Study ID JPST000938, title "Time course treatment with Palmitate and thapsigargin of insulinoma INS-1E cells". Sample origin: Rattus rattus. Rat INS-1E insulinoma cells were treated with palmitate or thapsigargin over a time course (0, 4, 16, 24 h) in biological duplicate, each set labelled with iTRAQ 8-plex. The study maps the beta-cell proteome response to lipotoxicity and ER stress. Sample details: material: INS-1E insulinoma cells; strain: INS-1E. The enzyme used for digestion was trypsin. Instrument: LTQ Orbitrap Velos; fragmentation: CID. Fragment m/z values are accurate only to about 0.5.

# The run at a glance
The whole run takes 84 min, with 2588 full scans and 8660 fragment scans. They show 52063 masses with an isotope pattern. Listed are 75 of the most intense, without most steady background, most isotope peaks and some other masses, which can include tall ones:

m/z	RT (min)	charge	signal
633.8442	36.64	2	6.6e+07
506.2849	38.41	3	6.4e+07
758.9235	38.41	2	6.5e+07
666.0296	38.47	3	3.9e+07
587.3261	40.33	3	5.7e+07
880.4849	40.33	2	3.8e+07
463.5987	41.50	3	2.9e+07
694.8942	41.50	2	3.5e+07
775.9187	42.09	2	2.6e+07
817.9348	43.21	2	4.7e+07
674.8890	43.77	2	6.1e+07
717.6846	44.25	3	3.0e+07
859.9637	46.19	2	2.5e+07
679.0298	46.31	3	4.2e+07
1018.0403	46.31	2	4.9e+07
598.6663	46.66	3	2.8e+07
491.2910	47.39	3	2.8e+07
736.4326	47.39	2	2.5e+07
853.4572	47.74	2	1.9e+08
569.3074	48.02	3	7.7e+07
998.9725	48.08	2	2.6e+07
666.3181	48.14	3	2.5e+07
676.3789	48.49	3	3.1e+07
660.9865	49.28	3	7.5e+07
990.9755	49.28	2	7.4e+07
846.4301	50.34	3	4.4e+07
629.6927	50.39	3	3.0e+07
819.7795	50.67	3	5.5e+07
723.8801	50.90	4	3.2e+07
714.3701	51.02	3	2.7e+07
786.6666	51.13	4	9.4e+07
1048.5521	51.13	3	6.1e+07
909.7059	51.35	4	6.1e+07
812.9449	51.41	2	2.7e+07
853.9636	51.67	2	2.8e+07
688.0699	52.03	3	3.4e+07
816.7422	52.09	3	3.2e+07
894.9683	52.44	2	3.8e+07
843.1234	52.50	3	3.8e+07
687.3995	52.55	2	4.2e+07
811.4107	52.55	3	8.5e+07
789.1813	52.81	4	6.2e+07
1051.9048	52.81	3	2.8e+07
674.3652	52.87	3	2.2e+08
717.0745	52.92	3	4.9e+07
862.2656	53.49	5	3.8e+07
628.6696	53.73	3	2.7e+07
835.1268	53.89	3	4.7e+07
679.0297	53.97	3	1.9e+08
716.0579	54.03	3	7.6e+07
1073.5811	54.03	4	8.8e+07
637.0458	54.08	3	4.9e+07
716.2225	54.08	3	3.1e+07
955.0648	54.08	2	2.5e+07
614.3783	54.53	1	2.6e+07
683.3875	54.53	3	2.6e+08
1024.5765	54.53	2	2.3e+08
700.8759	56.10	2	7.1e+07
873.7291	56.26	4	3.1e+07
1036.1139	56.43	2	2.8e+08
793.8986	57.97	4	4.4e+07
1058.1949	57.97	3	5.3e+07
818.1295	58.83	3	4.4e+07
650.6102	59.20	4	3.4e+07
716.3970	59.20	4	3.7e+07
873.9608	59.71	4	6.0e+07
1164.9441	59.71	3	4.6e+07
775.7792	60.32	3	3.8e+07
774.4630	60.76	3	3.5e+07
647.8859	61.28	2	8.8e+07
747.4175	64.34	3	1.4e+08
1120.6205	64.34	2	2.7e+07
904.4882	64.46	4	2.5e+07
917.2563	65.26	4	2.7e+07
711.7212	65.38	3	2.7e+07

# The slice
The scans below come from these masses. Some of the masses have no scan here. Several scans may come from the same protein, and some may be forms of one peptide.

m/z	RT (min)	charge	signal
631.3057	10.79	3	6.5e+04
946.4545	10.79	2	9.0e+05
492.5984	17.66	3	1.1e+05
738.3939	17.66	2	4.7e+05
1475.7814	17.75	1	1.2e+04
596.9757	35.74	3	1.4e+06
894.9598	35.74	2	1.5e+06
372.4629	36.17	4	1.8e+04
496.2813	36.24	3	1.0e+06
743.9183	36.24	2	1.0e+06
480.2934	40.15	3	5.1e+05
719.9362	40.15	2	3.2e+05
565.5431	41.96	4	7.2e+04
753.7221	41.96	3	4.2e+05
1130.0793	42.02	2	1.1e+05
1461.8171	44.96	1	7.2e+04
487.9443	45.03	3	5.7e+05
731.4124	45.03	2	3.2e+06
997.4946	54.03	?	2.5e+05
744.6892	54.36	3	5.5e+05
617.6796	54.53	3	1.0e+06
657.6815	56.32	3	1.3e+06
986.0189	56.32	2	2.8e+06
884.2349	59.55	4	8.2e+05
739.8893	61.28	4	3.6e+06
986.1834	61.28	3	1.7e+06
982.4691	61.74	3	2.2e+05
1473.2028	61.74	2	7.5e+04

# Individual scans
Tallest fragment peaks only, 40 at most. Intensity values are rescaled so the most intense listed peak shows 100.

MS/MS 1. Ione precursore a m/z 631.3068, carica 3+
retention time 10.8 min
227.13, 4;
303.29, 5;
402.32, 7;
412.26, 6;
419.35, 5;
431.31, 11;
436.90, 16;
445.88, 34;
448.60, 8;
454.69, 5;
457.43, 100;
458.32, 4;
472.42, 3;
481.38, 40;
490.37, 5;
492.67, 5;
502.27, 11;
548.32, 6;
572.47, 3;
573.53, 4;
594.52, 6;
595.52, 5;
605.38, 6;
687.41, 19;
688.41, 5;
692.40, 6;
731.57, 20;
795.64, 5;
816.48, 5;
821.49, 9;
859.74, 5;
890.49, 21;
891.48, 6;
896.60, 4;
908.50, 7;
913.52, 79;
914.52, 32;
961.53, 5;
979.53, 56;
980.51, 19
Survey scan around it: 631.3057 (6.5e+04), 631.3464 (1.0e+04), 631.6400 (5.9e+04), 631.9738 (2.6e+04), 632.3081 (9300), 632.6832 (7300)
Best match: [iTRAQ8plex]-NEGSESAPEGQAQQR (99%)
From: Y-box-binding protein 1 (Ybx1, P62961, Rattus norvegicus)
Peak identities: 303.29 (y2); 419.35 (b1); 431.31 (y3); 448.60 (y8-H2O^2 or y8-NH3^2); 457.43 (y8^2); 481.38 (b7-H2O^2); 490.37 (b7^2); 502.27 (y4); 548.32 (b2); 594.52 (b9-H2O^2); 605.38 (b3); 687.41 (y6); 688.41 (y6 iso1); 692.40 (b4); 731.57 (b12^2); 795.64 (b13^2); 816.48 (y7); 821.49 (b5); 890.49 (b6-H2O); 908.50 (b6); 913.52 (y8); 914.52 (y8 iso1); 961.53 (b7-H2O); 979.53 (b7); 980.51 (b7 iso1)

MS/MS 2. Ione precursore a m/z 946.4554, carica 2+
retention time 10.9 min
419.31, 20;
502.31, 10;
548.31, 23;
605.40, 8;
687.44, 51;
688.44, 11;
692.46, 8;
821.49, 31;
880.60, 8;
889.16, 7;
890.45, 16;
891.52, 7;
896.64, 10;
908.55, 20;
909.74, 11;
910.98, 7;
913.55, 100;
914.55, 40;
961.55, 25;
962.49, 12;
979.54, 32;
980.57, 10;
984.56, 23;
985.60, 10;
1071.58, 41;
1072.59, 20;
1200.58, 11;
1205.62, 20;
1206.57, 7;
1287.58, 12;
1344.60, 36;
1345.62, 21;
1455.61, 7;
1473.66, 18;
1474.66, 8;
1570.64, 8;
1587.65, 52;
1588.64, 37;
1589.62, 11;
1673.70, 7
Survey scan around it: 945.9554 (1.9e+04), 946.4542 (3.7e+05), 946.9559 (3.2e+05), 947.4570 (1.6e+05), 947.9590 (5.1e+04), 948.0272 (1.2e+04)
Same neutral mass as scan 1, in a different charge state and at about the same time. Recurring here: scan 1's b3, b4, b5, b6, b7, y4, y6 and y8.
Best match: [iTRAQ8plex]-NEGSESAPEGQAQQR (99%)
From: Y-box-binding protein 1 (Ybx1, P62961, Rattus norvegicus)
Peak identities: 419.31 (b1); 502.31 (y4); 548.31 (b2); 605.40 (b3); 687.44 (y6); 688.44 (y6 iso1); 692.46 (b4); 821.49 (b5); 880.60 (a6); 890.45 (b6-H2O); 908.55 (b6); 909.74 (b6 iso1); 913.55 (y8); 914.55 (y8 iso1); 961.55 (b7-H2O); 979.54 (b7); 980.57 (b7 iso1); 984.56 (y9); 985.60 (y9 iso1); 1071.58 (y10); 1072.59 (y10 iso1); 1200.58 (y11); 1205.62 (b9); 1206.57 (b9 iso1); 1287.58 (y12); 1344.60 (y13); 1345.62 (y13 iso1); 1455.61 (y14-H2O); 1473.66 (y14); 1474.66 (y14 iso1)

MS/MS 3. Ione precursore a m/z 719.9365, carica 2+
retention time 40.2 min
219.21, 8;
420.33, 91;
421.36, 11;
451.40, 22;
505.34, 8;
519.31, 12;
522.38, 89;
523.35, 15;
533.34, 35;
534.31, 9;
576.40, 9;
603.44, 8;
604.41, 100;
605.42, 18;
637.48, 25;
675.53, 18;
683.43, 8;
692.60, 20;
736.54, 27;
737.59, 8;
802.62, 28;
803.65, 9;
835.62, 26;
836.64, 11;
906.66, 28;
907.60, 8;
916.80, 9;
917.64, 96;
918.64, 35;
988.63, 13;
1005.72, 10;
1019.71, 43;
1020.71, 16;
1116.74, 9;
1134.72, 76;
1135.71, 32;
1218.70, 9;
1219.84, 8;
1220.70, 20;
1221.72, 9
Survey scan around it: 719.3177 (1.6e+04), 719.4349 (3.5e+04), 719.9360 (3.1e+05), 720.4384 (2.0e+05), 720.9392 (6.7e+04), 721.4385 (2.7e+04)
Best match: [iTRAQ8plex]-DLAVVDAK[iTRAQ8plex] (99%)
From: Exocyst complex component 1 (Exoc1, A0A8I5ZLJ5, Rattus norvegicus)
Peak identities: 420.33 (b1); 421.36 (b1 iso1); 451.40 (y1); 505.34 (a2 or y2-NH3); 522.38 (y2); 523.35 (y2 iso1); 533.34 (b2); 534.31 (b2 iso1); 576.40 (a3); 604.41 (b3); 605.42 (b3 iso1); 637.48 (y3); 675.53 (a4); 736.54 (y4); 737.59 (y4 iso1); 802.62 (b5); 803.65 (b5 iso1); 835.62 (y5); 836.64 (y5 iso1); 906.66 (y6); 907.60 (y6 iso1); 917.64 (b6); 918.64 (b6 iso1); 988.63 (b7); 1019.71 (y7); 1020.71 (y7 iso1)

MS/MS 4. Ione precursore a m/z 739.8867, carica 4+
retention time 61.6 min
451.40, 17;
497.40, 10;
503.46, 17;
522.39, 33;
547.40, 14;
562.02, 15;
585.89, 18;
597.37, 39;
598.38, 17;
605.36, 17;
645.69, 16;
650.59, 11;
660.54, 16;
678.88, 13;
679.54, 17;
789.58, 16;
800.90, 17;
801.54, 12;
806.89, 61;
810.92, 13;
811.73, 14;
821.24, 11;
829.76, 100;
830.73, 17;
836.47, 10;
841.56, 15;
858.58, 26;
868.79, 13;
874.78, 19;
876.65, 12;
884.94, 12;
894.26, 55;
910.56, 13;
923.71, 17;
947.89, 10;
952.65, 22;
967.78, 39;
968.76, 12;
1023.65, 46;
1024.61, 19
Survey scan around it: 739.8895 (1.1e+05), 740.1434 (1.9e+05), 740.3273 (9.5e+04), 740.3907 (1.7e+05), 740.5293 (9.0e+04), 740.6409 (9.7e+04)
Best match: [iTRAQ8plex]-IEIESFFEGEDFSETLTRAK[iTRAQ8plex] (99%)
From: Endoplasmic reticulum chaperone BiP (Hspa5, P06761, Rattus norvegicus)
Peak identities: 451.40 (y1); 497.40 (y6^2); 522.39 (y2); 547.40 (b2); 562.02 (y7^2); 660.54 (b3); 789.58 (b4); 800.90 (y11^2 or b11^2); 829.76 (y12^2); 858.58 (b5-H2O); 876.65 (b5); 894.26 (y13^2); 967.78 (y14^2); 1023.65 (b6); 1024.61 (b6 iso1)

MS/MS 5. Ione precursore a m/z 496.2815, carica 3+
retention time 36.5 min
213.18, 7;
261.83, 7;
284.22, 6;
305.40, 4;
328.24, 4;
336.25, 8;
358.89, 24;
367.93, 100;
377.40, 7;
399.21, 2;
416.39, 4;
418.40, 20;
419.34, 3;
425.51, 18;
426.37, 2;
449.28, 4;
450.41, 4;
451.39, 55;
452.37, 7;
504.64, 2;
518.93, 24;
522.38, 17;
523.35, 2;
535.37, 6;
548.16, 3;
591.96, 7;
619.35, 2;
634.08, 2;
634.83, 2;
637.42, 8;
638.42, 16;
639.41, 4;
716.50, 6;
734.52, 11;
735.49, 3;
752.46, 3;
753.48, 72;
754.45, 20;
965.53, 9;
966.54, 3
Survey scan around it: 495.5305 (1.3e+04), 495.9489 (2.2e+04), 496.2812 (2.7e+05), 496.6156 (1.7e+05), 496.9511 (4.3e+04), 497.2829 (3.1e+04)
Best match: [iTRAQ8plex]-LGYDPDAK[iTRAQ8plex] (99%)
From: WD repeat domain 46 (Wdr46, A0A8J8XQ12, Rattus norvegicus)
Peak identities: 261.83 (y2^2); 358.89 (y4-H2O^2); 367.93 (y4^2); 377.40 (b4^2); 418.40 (b1); 419.34 (b1 iso1); 425.51 (y5^2); 451.39 (y1); 452.37 (y1 iso1); 518.93 (b7^2); 522.38 (y2); 523.35 (y2 iso1); 535.37 (y7^2); 619.35 (y3-H2O); 637.42 (y3); 638.42 (b3); 639.41 (b3 iso1); 716.50 (y4-H2O); 734.52 (y4); 753.48 (b4); 754.45 (b4 iso1); 965.53 (b6); 966.54 (b6 iso1)

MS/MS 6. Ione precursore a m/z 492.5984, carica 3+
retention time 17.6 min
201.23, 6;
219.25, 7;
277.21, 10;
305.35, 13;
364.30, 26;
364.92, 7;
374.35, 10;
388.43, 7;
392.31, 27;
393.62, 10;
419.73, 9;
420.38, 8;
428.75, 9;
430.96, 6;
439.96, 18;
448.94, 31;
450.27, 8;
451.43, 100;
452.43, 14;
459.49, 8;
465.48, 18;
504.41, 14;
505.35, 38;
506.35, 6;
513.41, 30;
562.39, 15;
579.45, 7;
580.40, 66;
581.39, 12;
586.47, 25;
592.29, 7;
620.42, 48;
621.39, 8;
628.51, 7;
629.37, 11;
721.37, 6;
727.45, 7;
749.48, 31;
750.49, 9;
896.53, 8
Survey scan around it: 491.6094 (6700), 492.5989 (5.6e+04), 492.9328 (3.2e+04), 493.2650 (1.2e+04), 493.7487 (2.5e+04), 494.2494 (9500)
Best match: [iTRAQ8plex]-SLDEM[Oxidation]EK[iTRAQ8plex] (99%)
From: Splicing factor proline and glutamine rich (Sfpq, A0ABZ3NND6, Rattus norvegicus)
Peak identities: 364.30 (a1 or y3^2); 392.31 (b1); 419.73 (y4-H2O^2); 428.75 (y4^2); 439.96 (b5-H2O^2); 448.94 (b5^2); 451.43 (y1); 452.43 (y1 iso1); 504.41 (b6-H2O^2); 505.35 (b2); 506.35 (b2 iso1); 513.41 (b6^2); 562.39 (y2-H2O); 580.40 (y2); 581.39 (y2 iso1); 620.42 (b3); 621.39 (b3 iso1); 727.45 (y3); 749.48 (b4); 750.49 (b4 iso1); 896.53 (b5)

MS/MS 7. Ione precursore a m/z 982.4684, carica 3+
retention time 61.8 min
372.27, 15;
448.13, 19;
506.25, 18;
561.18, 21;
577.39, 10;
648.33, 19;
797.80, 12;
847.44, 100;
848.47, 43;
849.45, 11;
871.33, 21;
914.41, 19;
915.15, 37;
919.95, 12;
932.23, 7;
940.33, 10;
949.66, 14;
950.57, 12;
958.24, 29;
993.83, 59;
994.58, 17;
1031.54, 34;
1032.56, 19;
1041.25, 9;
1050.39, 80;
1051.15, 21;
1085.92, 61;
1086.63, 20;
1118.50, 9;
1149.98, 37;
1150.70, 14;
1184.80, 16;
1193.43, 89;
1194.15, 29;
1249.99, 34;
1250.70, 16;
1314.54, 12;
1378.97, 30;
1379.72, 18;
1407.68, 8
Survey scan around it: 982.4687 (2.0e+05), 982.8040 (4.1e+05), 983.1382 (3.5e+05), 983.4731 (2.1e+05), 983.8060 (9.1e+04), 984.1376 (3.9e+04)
Best match: [Acetyl]-M[Oxidation]EELSQALASSFSVSQELNSTAAPHPR (99%)
From: Snurportin-1 (Snupn, Q68FP5, Rattus norvegicus)
Peak identities: 448.13 (b3); 506.25 (y4); 561.18 (b4); 577.39 (y5); 648.33 (y6); 797.80 (y15^2); 847.44 (b7); 848.47 (b7 iso1); 871.33 (y16^2); 914.41 (y17^2); 958.24 (y18^2); 993.83 (y19^2); 1031.54 (b9); 1032.56 (b9 iso1); 1041.25 (y20-H2O^2); 1050.39 (y20^2); 1085.92 (y21^2); 1118.50 (b10); 1149.98 (b21^2 or y22^2); 1193.43 (y23^2); 1249.99 (y24^2); 1314.54 (y25^2); 1378.97 (y26^2); 1407.68 (y13)

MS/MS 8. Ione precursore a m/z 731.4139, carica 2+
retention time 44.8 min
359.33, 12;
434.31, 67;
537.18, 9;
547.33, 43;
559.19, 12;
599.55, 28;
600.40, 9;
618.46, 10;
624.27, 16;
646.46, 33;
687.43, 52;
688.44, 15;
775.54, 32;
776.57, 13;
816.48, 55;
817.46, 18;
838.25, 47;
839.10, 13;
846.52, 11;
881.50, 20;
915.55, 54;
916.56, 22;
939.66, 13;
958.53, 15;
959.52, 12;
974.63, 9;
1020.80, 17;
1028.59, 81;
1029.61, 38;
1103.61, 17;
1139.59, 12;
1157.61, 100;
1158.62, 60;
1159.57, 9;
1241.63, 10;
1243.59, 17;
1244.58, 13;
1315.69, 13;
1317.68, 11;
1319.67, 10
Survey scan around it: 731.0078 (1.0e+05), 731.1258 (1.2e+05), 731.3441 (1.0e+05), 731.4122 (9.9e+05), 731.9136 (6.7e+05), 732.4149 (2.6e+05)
Best match: [iTRAQ8plex]-ELVEAQELAR (99%)
From: Sarcolemmal membrane-associated protein (Slmap, P0C219, Rattus norvegicus)
Peak identities: 359.33 (y3); 434.31 (b1); 547.33 (b2); 618.46 (a3); 646.46 (b3); 687.43 (y6); 688.44 (y6 iso1); 775.54 (b4); 776.57 (b4 iso1); 816.48 (y7); 817.46 (y7 iso1); 846.52 (b5); 915.55 (y8); 916.56 (y8 iso1); 974.63 (b6); 1028.59 (y9); 1029.61 (y9 iso1); 1103.61 (b7)

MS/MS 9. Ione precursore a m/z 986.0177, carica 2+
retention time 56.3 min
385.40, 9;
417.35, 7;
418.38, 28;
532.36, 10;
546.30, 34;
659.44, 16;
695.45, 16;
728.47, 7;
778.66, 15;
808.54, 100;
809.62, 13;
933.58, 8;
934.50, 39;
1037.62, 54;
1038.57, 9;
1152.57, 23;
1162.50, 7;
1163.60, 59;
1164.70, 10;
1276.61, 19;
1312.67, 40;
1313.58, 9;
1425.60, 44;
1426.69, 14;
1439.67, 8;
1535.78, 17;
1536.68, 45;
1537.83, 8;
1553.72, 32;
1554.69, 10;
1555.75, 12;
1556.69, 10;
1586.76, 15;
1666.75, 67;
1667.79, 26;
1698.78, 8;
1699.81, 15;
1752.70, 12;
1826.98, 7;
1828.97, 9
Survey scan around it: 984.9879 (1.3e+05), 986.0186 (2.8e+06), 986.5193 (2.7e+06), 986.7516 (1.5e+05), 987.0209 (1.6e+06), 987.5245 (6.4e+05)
Best match: [iTRAQ8plex]-IQLC[Carbamidomethyl]DNDIYFIPR (99%)
From: Round spermatid basic protein 1 (Rsbn1, D4A1U7, Rattus norvegicus)
Peak identities: 385.40 (y3); 418.38 (b1); 532.36 (y4); 546.30 (b2); 659.44 (b3); 695.45 (y5); 808.54 (y6); 809.62 (y6 iso1); 934.50 (b5); 1037.62 (y8); 1038.57 (y8 iso1); 1152.57 (y9); 1163.60 (b7); 1164.70 (b7 iso1); 1276.61 (b8); 1312.67 (y10); 1313.58 (y10 iso1); 1425.60 (y11); 1426.69 (y11 iso1); 1439.67 (b9); 1535.78 (y12-H2O); 1536.68 (y12-NH3); 1537.83 (y12-NH3 iso1); 1553.72 (y12); 1554.69 (y12 iso1); 1586.76 (b10); 1699.81 (b11)

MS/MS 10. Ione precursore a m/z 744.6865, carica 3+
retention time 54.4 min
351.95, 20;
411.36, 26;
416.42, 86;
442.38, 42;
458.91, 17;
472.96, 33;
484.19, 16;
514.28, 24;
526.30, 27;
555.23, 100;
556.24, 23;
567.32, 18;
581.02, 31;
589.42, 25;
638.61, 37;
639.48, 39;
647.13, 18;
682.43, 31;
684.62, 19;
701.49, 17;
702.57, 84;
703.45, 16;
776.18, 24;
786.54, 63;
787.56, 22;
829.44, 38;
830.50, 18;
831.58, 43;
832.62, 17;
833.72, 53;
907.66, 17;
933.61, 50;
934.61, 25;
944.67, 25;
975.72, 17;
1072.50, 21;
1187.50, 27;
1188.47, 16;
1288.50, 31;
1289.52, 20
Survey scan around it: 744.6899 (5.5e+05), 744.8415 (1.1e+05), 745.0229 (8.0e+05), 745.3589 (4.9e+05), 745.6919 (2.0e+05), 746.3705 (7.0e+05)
Best match: [iTRAQ8plex]-HFIEITDDQFDFHTY (99%)
From: N(alpha)-acetyltransferase 15, NatA auxiliary subunit (Naa15, D3ZD89, Rattus norvegicus)
Peak identities: 351.95 (b3^2); 416.42 (b4^2); 442.38 (b1); 472.96 (b5^2); 567.32 (y4); 581.02 (b7^2); 589.42 (b2); 638.61 (b8^2); 682.43 (y5); 684.62 (b14^3 or b3-H2O); 701.49 (y11^2); 702.57 (b3 or b9^2); 776.18 (b10^2); 829.44 (y6); 830.50 (y6 iso1); 831.58 (b4); 832.62 (b4 iso1); 833.72 (b11^2); 944.67 (b5); 975.72 (b13^2); 1072.50 (y8); 1187.50 (y9); 1188.47 (y9 iso1); 1288.50 (y10); 1289.52 (y10 iso1)

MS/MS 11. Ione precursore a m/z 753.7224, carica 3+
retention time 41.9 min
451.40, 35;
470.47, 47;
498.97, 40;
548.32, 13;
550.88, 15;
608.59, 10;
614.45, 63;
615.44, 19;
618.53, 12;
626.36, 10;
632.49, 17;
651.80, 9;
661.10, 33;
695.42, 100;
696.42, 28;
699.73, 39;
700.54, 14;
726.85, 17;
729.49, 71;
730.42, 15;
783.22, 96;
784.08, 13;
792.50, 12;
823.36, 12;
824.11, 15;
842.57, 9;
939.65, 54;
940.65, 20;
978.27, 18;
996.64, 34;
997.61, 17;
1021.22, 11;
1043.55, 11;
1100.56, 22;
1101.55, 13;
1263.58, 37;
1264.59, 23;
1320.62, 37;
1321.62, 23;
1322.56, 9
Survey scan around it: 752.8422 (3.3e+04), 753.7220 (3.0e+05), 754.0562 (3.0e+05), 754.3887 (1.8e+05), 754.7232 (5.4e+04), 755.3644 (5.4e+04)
Best match: [iTRAQ8plex]-QDM[Oxidation]PPPGGYGPIDYK[iTRAQ8plex] (99%)
From: NADH dehydrogenase [ubiquinone] 1 alpha subcomplex subunit 13 (Yjefn3, A0ABK0LD16, Rattus norvegicus)
Peak identities: 451.40 (y1); 470.47 (y5^2); 498.97 (y6^2); 548.32 (b2); 550.88 (b8^2); 614.45 (y2); 615.44 (y2 iso1); 632.49 (b9^2); 651.80 (b10-H2O^2); 661.10 (b10^2); 695.42 (b3); 696.42 (b3 iso1); 729.49 (y3); 730.42 (y3 iso1); 783.22 (y12^2); 792.50 (b4); 823.36 (b13^2); 842.57 (y4); 939.65 (y5); 940.65 (y5 iso1); 996.64 (y6); 997.61 (y6 iso1); 1043.55 (b7); 1100.56 (b8); 1101.55 (b8 iso1); 1263.58 (b9); 1264.59 (b9 iso1); 1320.62 (b10); 1321.62 (b10 iso1)

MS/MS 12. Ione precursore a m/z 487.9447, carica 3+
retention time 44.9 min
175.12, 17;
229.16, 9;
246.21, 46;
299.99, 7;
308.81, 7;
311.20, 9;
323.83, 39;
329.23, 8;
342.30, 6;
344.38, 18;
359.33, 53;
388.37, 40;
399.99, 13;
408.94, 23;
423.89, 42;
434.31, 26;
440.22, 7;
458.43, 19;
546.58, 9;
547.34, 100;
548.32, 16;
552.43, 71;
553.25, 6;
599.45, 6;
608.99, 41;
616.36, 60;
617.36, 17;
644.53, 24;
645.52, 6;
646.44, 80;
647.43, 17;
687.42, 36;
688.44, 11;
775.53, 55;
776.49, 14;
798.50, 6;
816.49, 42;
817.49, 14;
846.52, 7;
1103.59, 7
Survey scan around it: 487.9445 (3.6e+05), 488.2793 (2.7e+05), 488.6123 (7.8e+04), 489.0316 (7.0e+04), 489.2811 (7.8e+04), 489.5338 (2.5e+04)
The same neutral mass as scan 8, at another charge and at about the same time. The peaks in common include that scan's b2, b3, b4, b5, b7, y3, y6 and y7.
Best match: [iTRAQ8plex]-ELVEAQELAR (99%)
From: Sarcolemmal membrane-associated protein (Slmap, P0C219, Rattus norvegicus)
Peak identities: 175.12 (y1); 229.16 (y2-NH3); 246.21 (y2); 308.81 (y5^2); 323.83 (b3^2); 342.30 (y3-NH3); 344.38 (y6^2); 359.33 (y3); 388.37 (b4^2); 399.99 (y7-H2O^2); 408.94 (y7^2); 423.89 (b5^2); 434.31 (b1); 458.43 (y8^2); 547.34 (b2); 548.32 (b2 iso1); 552.43 (b7^2); 599.45 (y5-NH3); 608.99 (b8^2); 616.36 (y5); 617.36 (y5 iso1); 644.53 (b9^2); 646.44 (b3); 647.43 (b3 iso1); 687.42 (y6); 688.44 (y6 iso1); 775.53 (b4); 776.49 (b4 iso1); 798.50 (y7-H2O); 816.49 (y7); 817.49 (y7 iso1); 846.52 (b5); 1103.59 (b7)

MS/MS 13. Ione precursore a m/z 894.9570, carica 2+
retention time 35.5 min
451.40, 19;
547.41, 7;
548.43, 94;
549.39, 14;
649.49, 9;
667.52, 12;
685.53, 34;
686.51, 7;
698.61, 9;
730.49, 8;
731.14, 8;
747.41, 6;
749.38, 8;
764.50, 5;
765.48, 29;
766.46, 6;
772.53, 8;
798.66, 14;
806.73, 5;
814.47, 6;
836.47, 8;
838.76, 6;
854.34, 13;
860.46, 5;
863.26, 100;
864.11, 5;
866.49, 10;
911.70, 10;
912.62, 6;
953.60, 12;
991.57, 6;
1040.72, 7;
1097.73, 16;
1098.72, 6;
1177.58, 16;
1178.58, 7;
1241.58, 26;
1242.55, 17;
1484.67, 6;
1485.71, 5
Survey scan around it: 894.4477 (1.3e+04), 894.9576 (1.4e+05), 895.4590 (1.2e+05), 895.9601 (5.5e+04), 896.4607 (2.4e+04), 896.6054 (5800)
Best match: [Acetyl]-ATDM[Oxidation]SQGELIHPK[iTRAQ8plex] (99%)
From: Heterochromatin protein 1-binding protein 3 (Hp1bp3, Q6P747, Rattus norvegicus)
Peak identities: 451.40 (y1); 548.43 (y2); 549.39 (y2 iso1); 667.52 (y3-H2O); 685.53 (y3); 686.51 (y3 iso1); 730.49 (y10^2); 749.38 (b7); 798.66 (y4); 838.76 (y12^2); 860.46 (b8-H2O); 911.70 (y5); 912.62 (y5 iso1); 991.57 (b9); 1040.72 (y6); 1097.73 (y7); 1098.72 (y7 iso1); 1241.58 (b11); 1242.55 (b11 iso1)

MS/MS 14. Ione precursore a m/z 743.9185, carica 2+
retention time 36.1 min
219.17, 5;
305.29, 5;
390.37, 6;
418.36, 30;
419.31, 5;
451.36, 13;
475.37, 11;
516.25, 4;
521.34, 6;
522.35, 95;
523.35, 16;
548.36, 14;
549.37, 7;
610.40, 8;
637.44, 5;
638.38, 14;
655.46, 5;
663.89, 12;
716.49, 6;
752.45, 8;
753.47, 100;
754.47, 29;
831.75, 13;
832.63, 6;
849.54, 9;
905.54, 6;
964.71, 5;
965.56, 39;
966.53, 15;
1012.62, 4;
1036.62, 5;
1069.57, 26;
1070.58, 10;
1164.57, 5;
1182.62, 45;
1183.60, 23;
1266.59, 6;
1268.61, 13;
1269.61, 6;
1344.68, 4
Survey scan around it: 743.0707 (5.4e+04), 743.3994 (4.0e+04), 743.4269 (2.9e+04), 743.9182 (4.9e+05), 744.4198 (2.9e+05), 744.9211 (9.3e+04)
Same neutral mass as scan 5, at another charge and at about the same time. Shared peaks include that scan's b1, b3, b4, b6, y1, y2 and y3.
Best match: [iTRAQ8plex]-LGYDPDAK[iTRAQ8plex] (99%)
From: WD repeat domain 46 (Wdr46, A0A8J8XQ12, Rattus norvegicus)
Peak identities: 390.37 (a1); 418.36 (b1); 419.31 (b1 iso1); 451.36 (y1); 475.37 (b2); 522.35 (y2); 523.35 (y2 iso1); 610.40 (a3); 637.44 (y3); 638.38 (b3); 716.49 (y4-H2O); 753.47 (b4); 754.47 (b4 iso1); 849.54 (y5); 965.56 (b6); 966.53 (b6 iso1); 1012.62 (y6); 1036.62 (b7); 1069.57 (y7); 1070.58 (y7 iso1)

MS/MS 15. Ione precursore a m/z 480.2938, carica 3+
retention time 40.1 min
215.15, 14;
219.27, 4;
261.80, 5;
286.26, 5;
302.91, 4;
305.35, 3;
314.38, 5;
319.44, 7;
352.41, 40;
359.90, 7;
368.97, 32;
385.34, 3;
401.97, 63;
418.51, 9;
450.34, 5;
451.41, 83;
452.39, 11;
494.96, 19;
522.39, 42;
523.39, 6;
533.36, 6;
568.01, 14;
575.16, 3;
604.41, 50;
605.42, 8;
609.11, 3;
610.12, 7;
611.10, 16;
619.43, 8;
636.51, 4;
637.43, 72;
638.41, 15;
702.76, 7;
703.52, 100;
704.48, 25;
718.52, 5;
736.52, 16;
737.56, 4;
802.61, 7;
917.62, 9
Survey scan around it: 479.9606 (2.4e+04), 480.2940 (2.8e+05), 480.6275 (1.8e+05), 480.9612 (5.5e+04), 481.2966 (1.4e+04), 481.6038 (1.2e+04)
The same neutral mass as scan 3, at another charge and at about the same time. Recurring here: scan 3's b2, b3, b5, b6, y1, y2, y3 and y4.
Best match: [iTRAQ8plex]-DLAVVDAK[iTRAQ8plex] (99%)
From: Exocyst complex component 1 (Exoc1, A0A8I5ZLJ5, Rattus norvegicus)
Peak identities: 261.80 (y2^2); 319.44 (y3^2); 352.41 (b4^2); 359.90 (y4-H2O^2); 368.97 (y4^2); 401.97 (b5^2); 418.51 (y5^2); 450.34 (b6-H2O^2); 451.41 (y1); 452.39 (y1 iso1); 494.96 (b7^2); 522.39 (y2); 523.39 (y2 iso1); 533.36 (b2); 604.41 (b3); 605.42 (b3 iso1); 619.43 (y3-H2O); 637.43 (y3); 638.41 (y3 iso1); 703.52 (b4); 704.48 (b4 iso1); 718.52 (y4-H2O); 736.52 (y4); 737.56 (y4 iso1); 802.61 (b5); 917.62 (b6)

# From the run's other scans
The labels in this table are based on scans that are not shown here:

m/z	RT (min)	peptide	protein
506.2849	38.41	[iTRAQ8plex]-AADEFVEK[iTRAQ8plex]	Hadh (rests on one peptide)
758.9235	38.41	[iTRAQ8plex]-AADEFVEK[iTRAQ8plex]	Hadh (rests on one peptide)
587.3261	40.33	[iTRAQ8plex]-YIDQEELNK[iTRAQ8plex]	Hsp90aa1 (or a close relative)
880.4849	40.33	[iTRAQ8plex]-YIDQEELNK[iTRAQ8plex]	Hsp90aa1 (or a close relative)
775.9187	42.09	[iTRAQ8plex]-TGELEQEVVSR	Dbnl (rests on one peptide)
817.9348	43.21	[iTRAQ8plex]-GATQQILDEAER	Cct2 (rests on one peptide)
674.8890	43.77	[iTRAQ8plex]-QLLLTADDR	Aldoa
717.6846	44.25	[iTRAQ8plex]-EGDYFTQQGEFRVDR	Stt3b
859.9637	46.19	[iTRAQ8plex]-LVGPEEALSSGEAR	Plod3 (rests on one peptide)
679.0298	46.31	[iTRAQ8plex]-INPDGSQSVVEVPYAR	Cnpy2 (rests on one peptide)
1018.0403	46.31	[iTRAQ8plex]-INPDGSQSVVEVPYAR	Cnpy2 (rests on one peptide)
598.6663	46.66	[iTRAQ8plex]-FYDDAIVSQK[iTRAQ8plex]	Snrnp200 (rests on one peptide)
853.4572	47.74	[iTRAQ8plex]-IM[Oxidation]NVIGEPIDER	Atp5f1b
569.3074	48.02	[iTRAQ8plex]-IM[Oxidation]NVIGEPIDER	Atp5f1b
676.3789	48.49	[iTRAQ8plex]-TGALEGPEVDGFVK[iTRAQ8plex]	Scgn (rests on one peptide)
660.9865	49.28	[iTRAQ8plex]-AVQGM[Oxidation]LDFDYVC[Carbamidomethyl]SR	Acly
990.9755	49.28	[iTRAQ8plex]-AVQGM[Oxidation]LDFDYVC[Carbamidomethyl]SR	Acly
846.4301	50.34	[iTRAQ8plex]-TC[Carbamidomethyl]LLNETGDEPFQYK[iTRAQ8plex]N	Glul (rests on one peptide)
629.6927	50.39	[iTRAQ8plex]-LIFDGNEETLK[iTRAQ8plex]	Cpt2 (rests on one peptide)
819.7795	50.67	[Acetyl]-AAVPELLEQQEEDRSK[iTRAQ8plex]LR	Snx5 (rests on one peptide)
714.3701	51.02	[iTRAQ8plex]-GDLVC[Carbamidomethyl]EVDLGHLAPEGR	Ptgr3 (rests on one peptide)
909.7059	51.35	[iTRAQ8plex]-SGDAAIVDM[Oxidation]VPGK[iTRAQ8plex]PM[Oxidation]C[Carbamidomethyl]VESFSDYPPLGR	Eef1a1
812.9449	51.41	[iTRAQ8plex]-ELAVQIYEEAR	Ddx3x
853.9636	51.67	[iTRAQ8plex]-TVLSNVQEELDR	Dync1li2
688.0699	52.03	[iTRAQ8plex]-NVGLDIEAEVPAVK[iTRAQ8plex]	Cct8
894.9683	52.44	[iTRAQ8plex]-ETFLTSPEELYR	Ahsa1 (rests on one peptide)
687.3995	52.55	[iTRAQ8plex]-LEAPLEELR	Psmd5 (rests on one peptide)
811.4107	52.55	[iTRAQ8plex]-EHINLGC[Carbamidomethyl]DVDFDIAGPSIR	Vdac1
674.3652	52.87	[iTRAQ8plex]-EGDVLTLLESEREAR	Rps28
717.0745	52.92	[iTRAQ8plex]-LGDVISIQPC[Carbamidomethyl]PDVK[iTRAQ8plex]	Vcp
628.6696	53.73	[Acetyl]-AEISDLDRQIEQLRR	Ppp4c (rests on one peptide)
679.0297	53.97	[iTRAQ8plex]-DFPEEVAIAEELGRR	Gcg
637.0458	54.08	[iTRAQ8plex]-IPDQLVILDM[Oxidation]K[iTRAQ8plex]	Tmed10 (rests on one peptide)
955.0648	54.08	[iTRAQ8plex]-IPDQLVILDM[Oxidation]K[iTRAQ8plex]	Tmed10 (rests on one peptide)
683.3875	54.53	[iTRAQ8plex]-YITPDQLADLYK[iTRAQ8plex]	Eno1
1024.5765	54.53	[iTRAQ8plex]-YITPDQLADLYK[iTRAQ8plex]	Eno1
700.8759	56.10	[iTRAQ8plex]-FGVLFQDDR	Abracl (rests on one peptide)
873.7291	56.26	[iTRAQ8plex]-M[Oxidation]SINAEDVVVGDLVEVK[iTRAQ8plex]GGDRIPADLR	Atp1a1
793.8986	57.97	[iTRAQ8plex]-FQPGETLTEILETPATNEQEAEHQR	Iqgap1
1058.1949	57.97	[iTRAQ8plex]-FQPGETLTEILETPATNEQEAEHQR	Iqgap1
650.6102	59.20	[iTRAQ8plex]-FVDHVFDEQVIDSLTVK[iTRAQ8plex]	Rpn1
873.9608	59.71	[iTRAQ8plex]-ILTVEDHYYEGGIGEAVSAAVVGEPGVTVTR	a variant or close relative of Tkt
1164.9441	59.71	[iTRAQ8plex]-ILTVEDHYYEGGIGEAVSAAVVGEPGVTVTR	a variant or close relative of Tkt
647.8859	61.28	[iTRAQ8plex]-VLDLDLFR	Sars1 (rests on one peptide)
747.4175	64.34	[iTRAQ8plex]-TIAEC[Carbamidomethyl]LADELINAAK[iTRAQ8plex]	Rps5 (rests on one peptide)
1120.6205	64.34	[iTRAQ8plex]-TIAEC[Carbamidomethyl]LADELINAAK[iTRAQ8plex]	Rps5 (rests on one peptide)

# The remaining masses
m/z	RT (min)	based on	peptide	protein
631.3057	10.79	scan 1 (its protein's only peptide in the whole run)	[iTRAQ8plex]-NEGSESAPEGQAQQR	Ybx1 (rests on one peptide)
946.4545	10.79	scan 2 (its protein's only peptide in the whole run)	[iTRAQ8plex]-NEGSESAPEGQAQQR	Ybx1 (rests on one peptide)
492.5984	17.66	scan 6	[iTRAQ8plex]-SLDEM[Oxidation]EK[iTRAQ8plex]	Sfpq
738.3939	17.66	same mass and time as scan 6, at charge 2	[iTRAQ8plex]-SLDEM[Oxidation]EK[iTRAQ8plex]	Sfpq
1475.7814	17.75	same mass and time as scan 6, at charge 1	[iTRAQ8plex]-SLDEM[Oxidation]EK[iTRAQ8plex]	Sfpq
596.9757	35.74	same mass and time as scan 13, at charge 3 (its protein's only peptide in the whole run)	[Acetyl]-ATDM[Oxidation]SQGELIHPK[iTRAQ8plex]	Hp1bp3 (rests on one peptide)
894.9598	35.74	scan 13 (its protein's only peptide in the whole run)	[Acetyl]-ATDM[Oxidation]SQGELIHPK[iTRAQ8plex]	Hp1bp3 (rests on one peptide)
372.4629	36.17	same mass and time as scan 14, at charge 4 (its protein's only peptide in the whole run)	[iTRAQ8plex]-LGYDPDAK[iTRAQ8plex]	Wdr46 (rests on one peptide)
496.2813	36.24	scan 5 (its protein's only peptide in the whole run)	[iTRAQ8plex]-LGYDPDAK[iTRAQ8plex]	Wdr46 (rests on one peptide)
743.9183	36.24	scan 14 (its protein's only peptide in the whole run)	[iTRAQ8plex]-LGYDPDAK[iTRAQ8plex]	Wdr46 (rests on one peptide)
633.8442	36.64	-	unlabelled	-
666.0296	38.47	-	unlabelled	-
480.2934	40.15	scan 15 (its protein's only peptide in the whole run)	[iTRAQ8plex]-DLAVVDAK[iTRAQ8plex]	Exoc1 (rests on one peptide)
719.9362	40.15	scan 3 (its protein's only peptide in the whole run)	[iTRAQ8plex]-DLAVVDAK[iTRAQ8plex]	Exoc1 (rests on one peptide)
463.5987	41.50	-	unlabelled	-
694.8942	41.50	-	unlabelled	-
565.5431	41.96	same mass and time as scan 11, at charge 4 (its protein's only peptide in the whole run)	[iTRAQ8plex]-QDM[Oxidation]PPPGGYGPIDYK[iTRAQ8plex]	Yjefn3 (rests on one peptide)
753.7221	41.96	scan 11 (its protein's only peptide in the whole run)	[iTRAQ8plex]-QDM[Oxidation]PPPGGYGPIDYK[iTRAQ8plex]	Yjefn3 (rests on one peptide)
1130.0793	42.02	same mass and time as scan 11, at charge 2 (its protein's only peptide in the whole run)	[iTRAQ8plex]-QDM[Oxidation]PPPGGYGPIDYK[iTRAQ8plex]	Yjefn3 (rests on one peptide)
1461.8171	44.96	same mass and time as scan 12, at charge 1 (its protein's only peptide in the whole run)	[iTRAQ8plex]-ELVEAQELAR	Slmap (rests on one peptide)
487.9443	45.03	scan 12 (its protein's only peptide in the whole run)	[iTRAQ8plex]-ELVEAQELAR	Slmap (rests on one peptide)
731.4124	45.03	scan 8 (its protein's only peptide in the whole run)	[iTRAQ8plex]-ELVEAQELAR	Slmap (rests on one peptide)
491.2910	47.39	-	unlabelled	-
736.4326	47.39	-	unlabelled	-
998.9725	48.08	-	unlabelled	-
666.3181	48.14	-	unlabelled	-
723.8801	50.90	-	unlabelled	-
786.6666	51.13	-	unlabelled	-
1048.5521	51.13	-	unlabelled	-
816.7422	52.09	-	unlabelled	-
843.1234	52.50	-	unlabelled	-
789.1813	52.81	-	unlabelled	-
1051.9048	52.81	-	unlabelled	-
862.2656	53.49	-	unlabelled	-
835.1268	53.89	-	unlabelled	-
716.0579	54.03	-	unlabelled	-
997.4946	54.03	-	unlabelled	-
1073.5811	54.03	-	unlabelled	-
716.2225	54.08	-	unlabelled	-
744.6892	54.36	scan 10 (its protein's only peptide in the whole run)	[iTRAQ8plex]-HFIEITDDQFDFHTY	Naa15 (rests on one peptide)
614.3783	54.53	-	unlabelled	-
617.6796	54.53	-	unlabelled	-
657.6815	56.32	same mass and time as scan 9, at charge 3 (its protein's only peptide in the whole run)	[iTRAQ8plex]-IQLC[Carbamidomethyl]DNDIYFIPR	Rsbn1 (rests on one peptide)
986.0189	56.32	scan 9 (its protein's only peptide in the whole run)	[iTRAQ8plex]-IQLC[Carbamidomethyl]DNDIYFIPR	Rsbn1 (rests on one peptide)
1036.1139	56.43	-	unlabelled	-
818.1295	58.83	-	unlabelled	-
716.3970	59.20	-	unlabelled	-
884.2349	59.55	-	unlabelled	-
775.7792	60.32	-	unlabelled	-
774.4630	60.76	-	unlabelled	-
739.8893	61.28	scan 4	[iTRAQ8plex]-IEIESFFEGEDFSETLTRAK[iTRAQ8plex]	Hspa5
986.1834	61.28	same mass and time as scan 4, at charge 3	[iTRAQ8plex]-IEIESFFEGEDFSETLTRAK[iTRAQ8plex]	Hspa5
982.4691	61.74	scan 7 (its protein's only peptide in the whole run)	[Acetyl]-M[Oxidation]EELSQALASSFSVSQELNSTAAPHPR	Snupn (rests on one peptide)
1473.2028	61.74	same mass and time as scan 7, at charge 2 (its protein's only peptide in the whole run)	[Acetyl]-M[Oxidation]EELSQALASSFSVSQELNSTAAPHPR	Snupn (rests on one peptide)
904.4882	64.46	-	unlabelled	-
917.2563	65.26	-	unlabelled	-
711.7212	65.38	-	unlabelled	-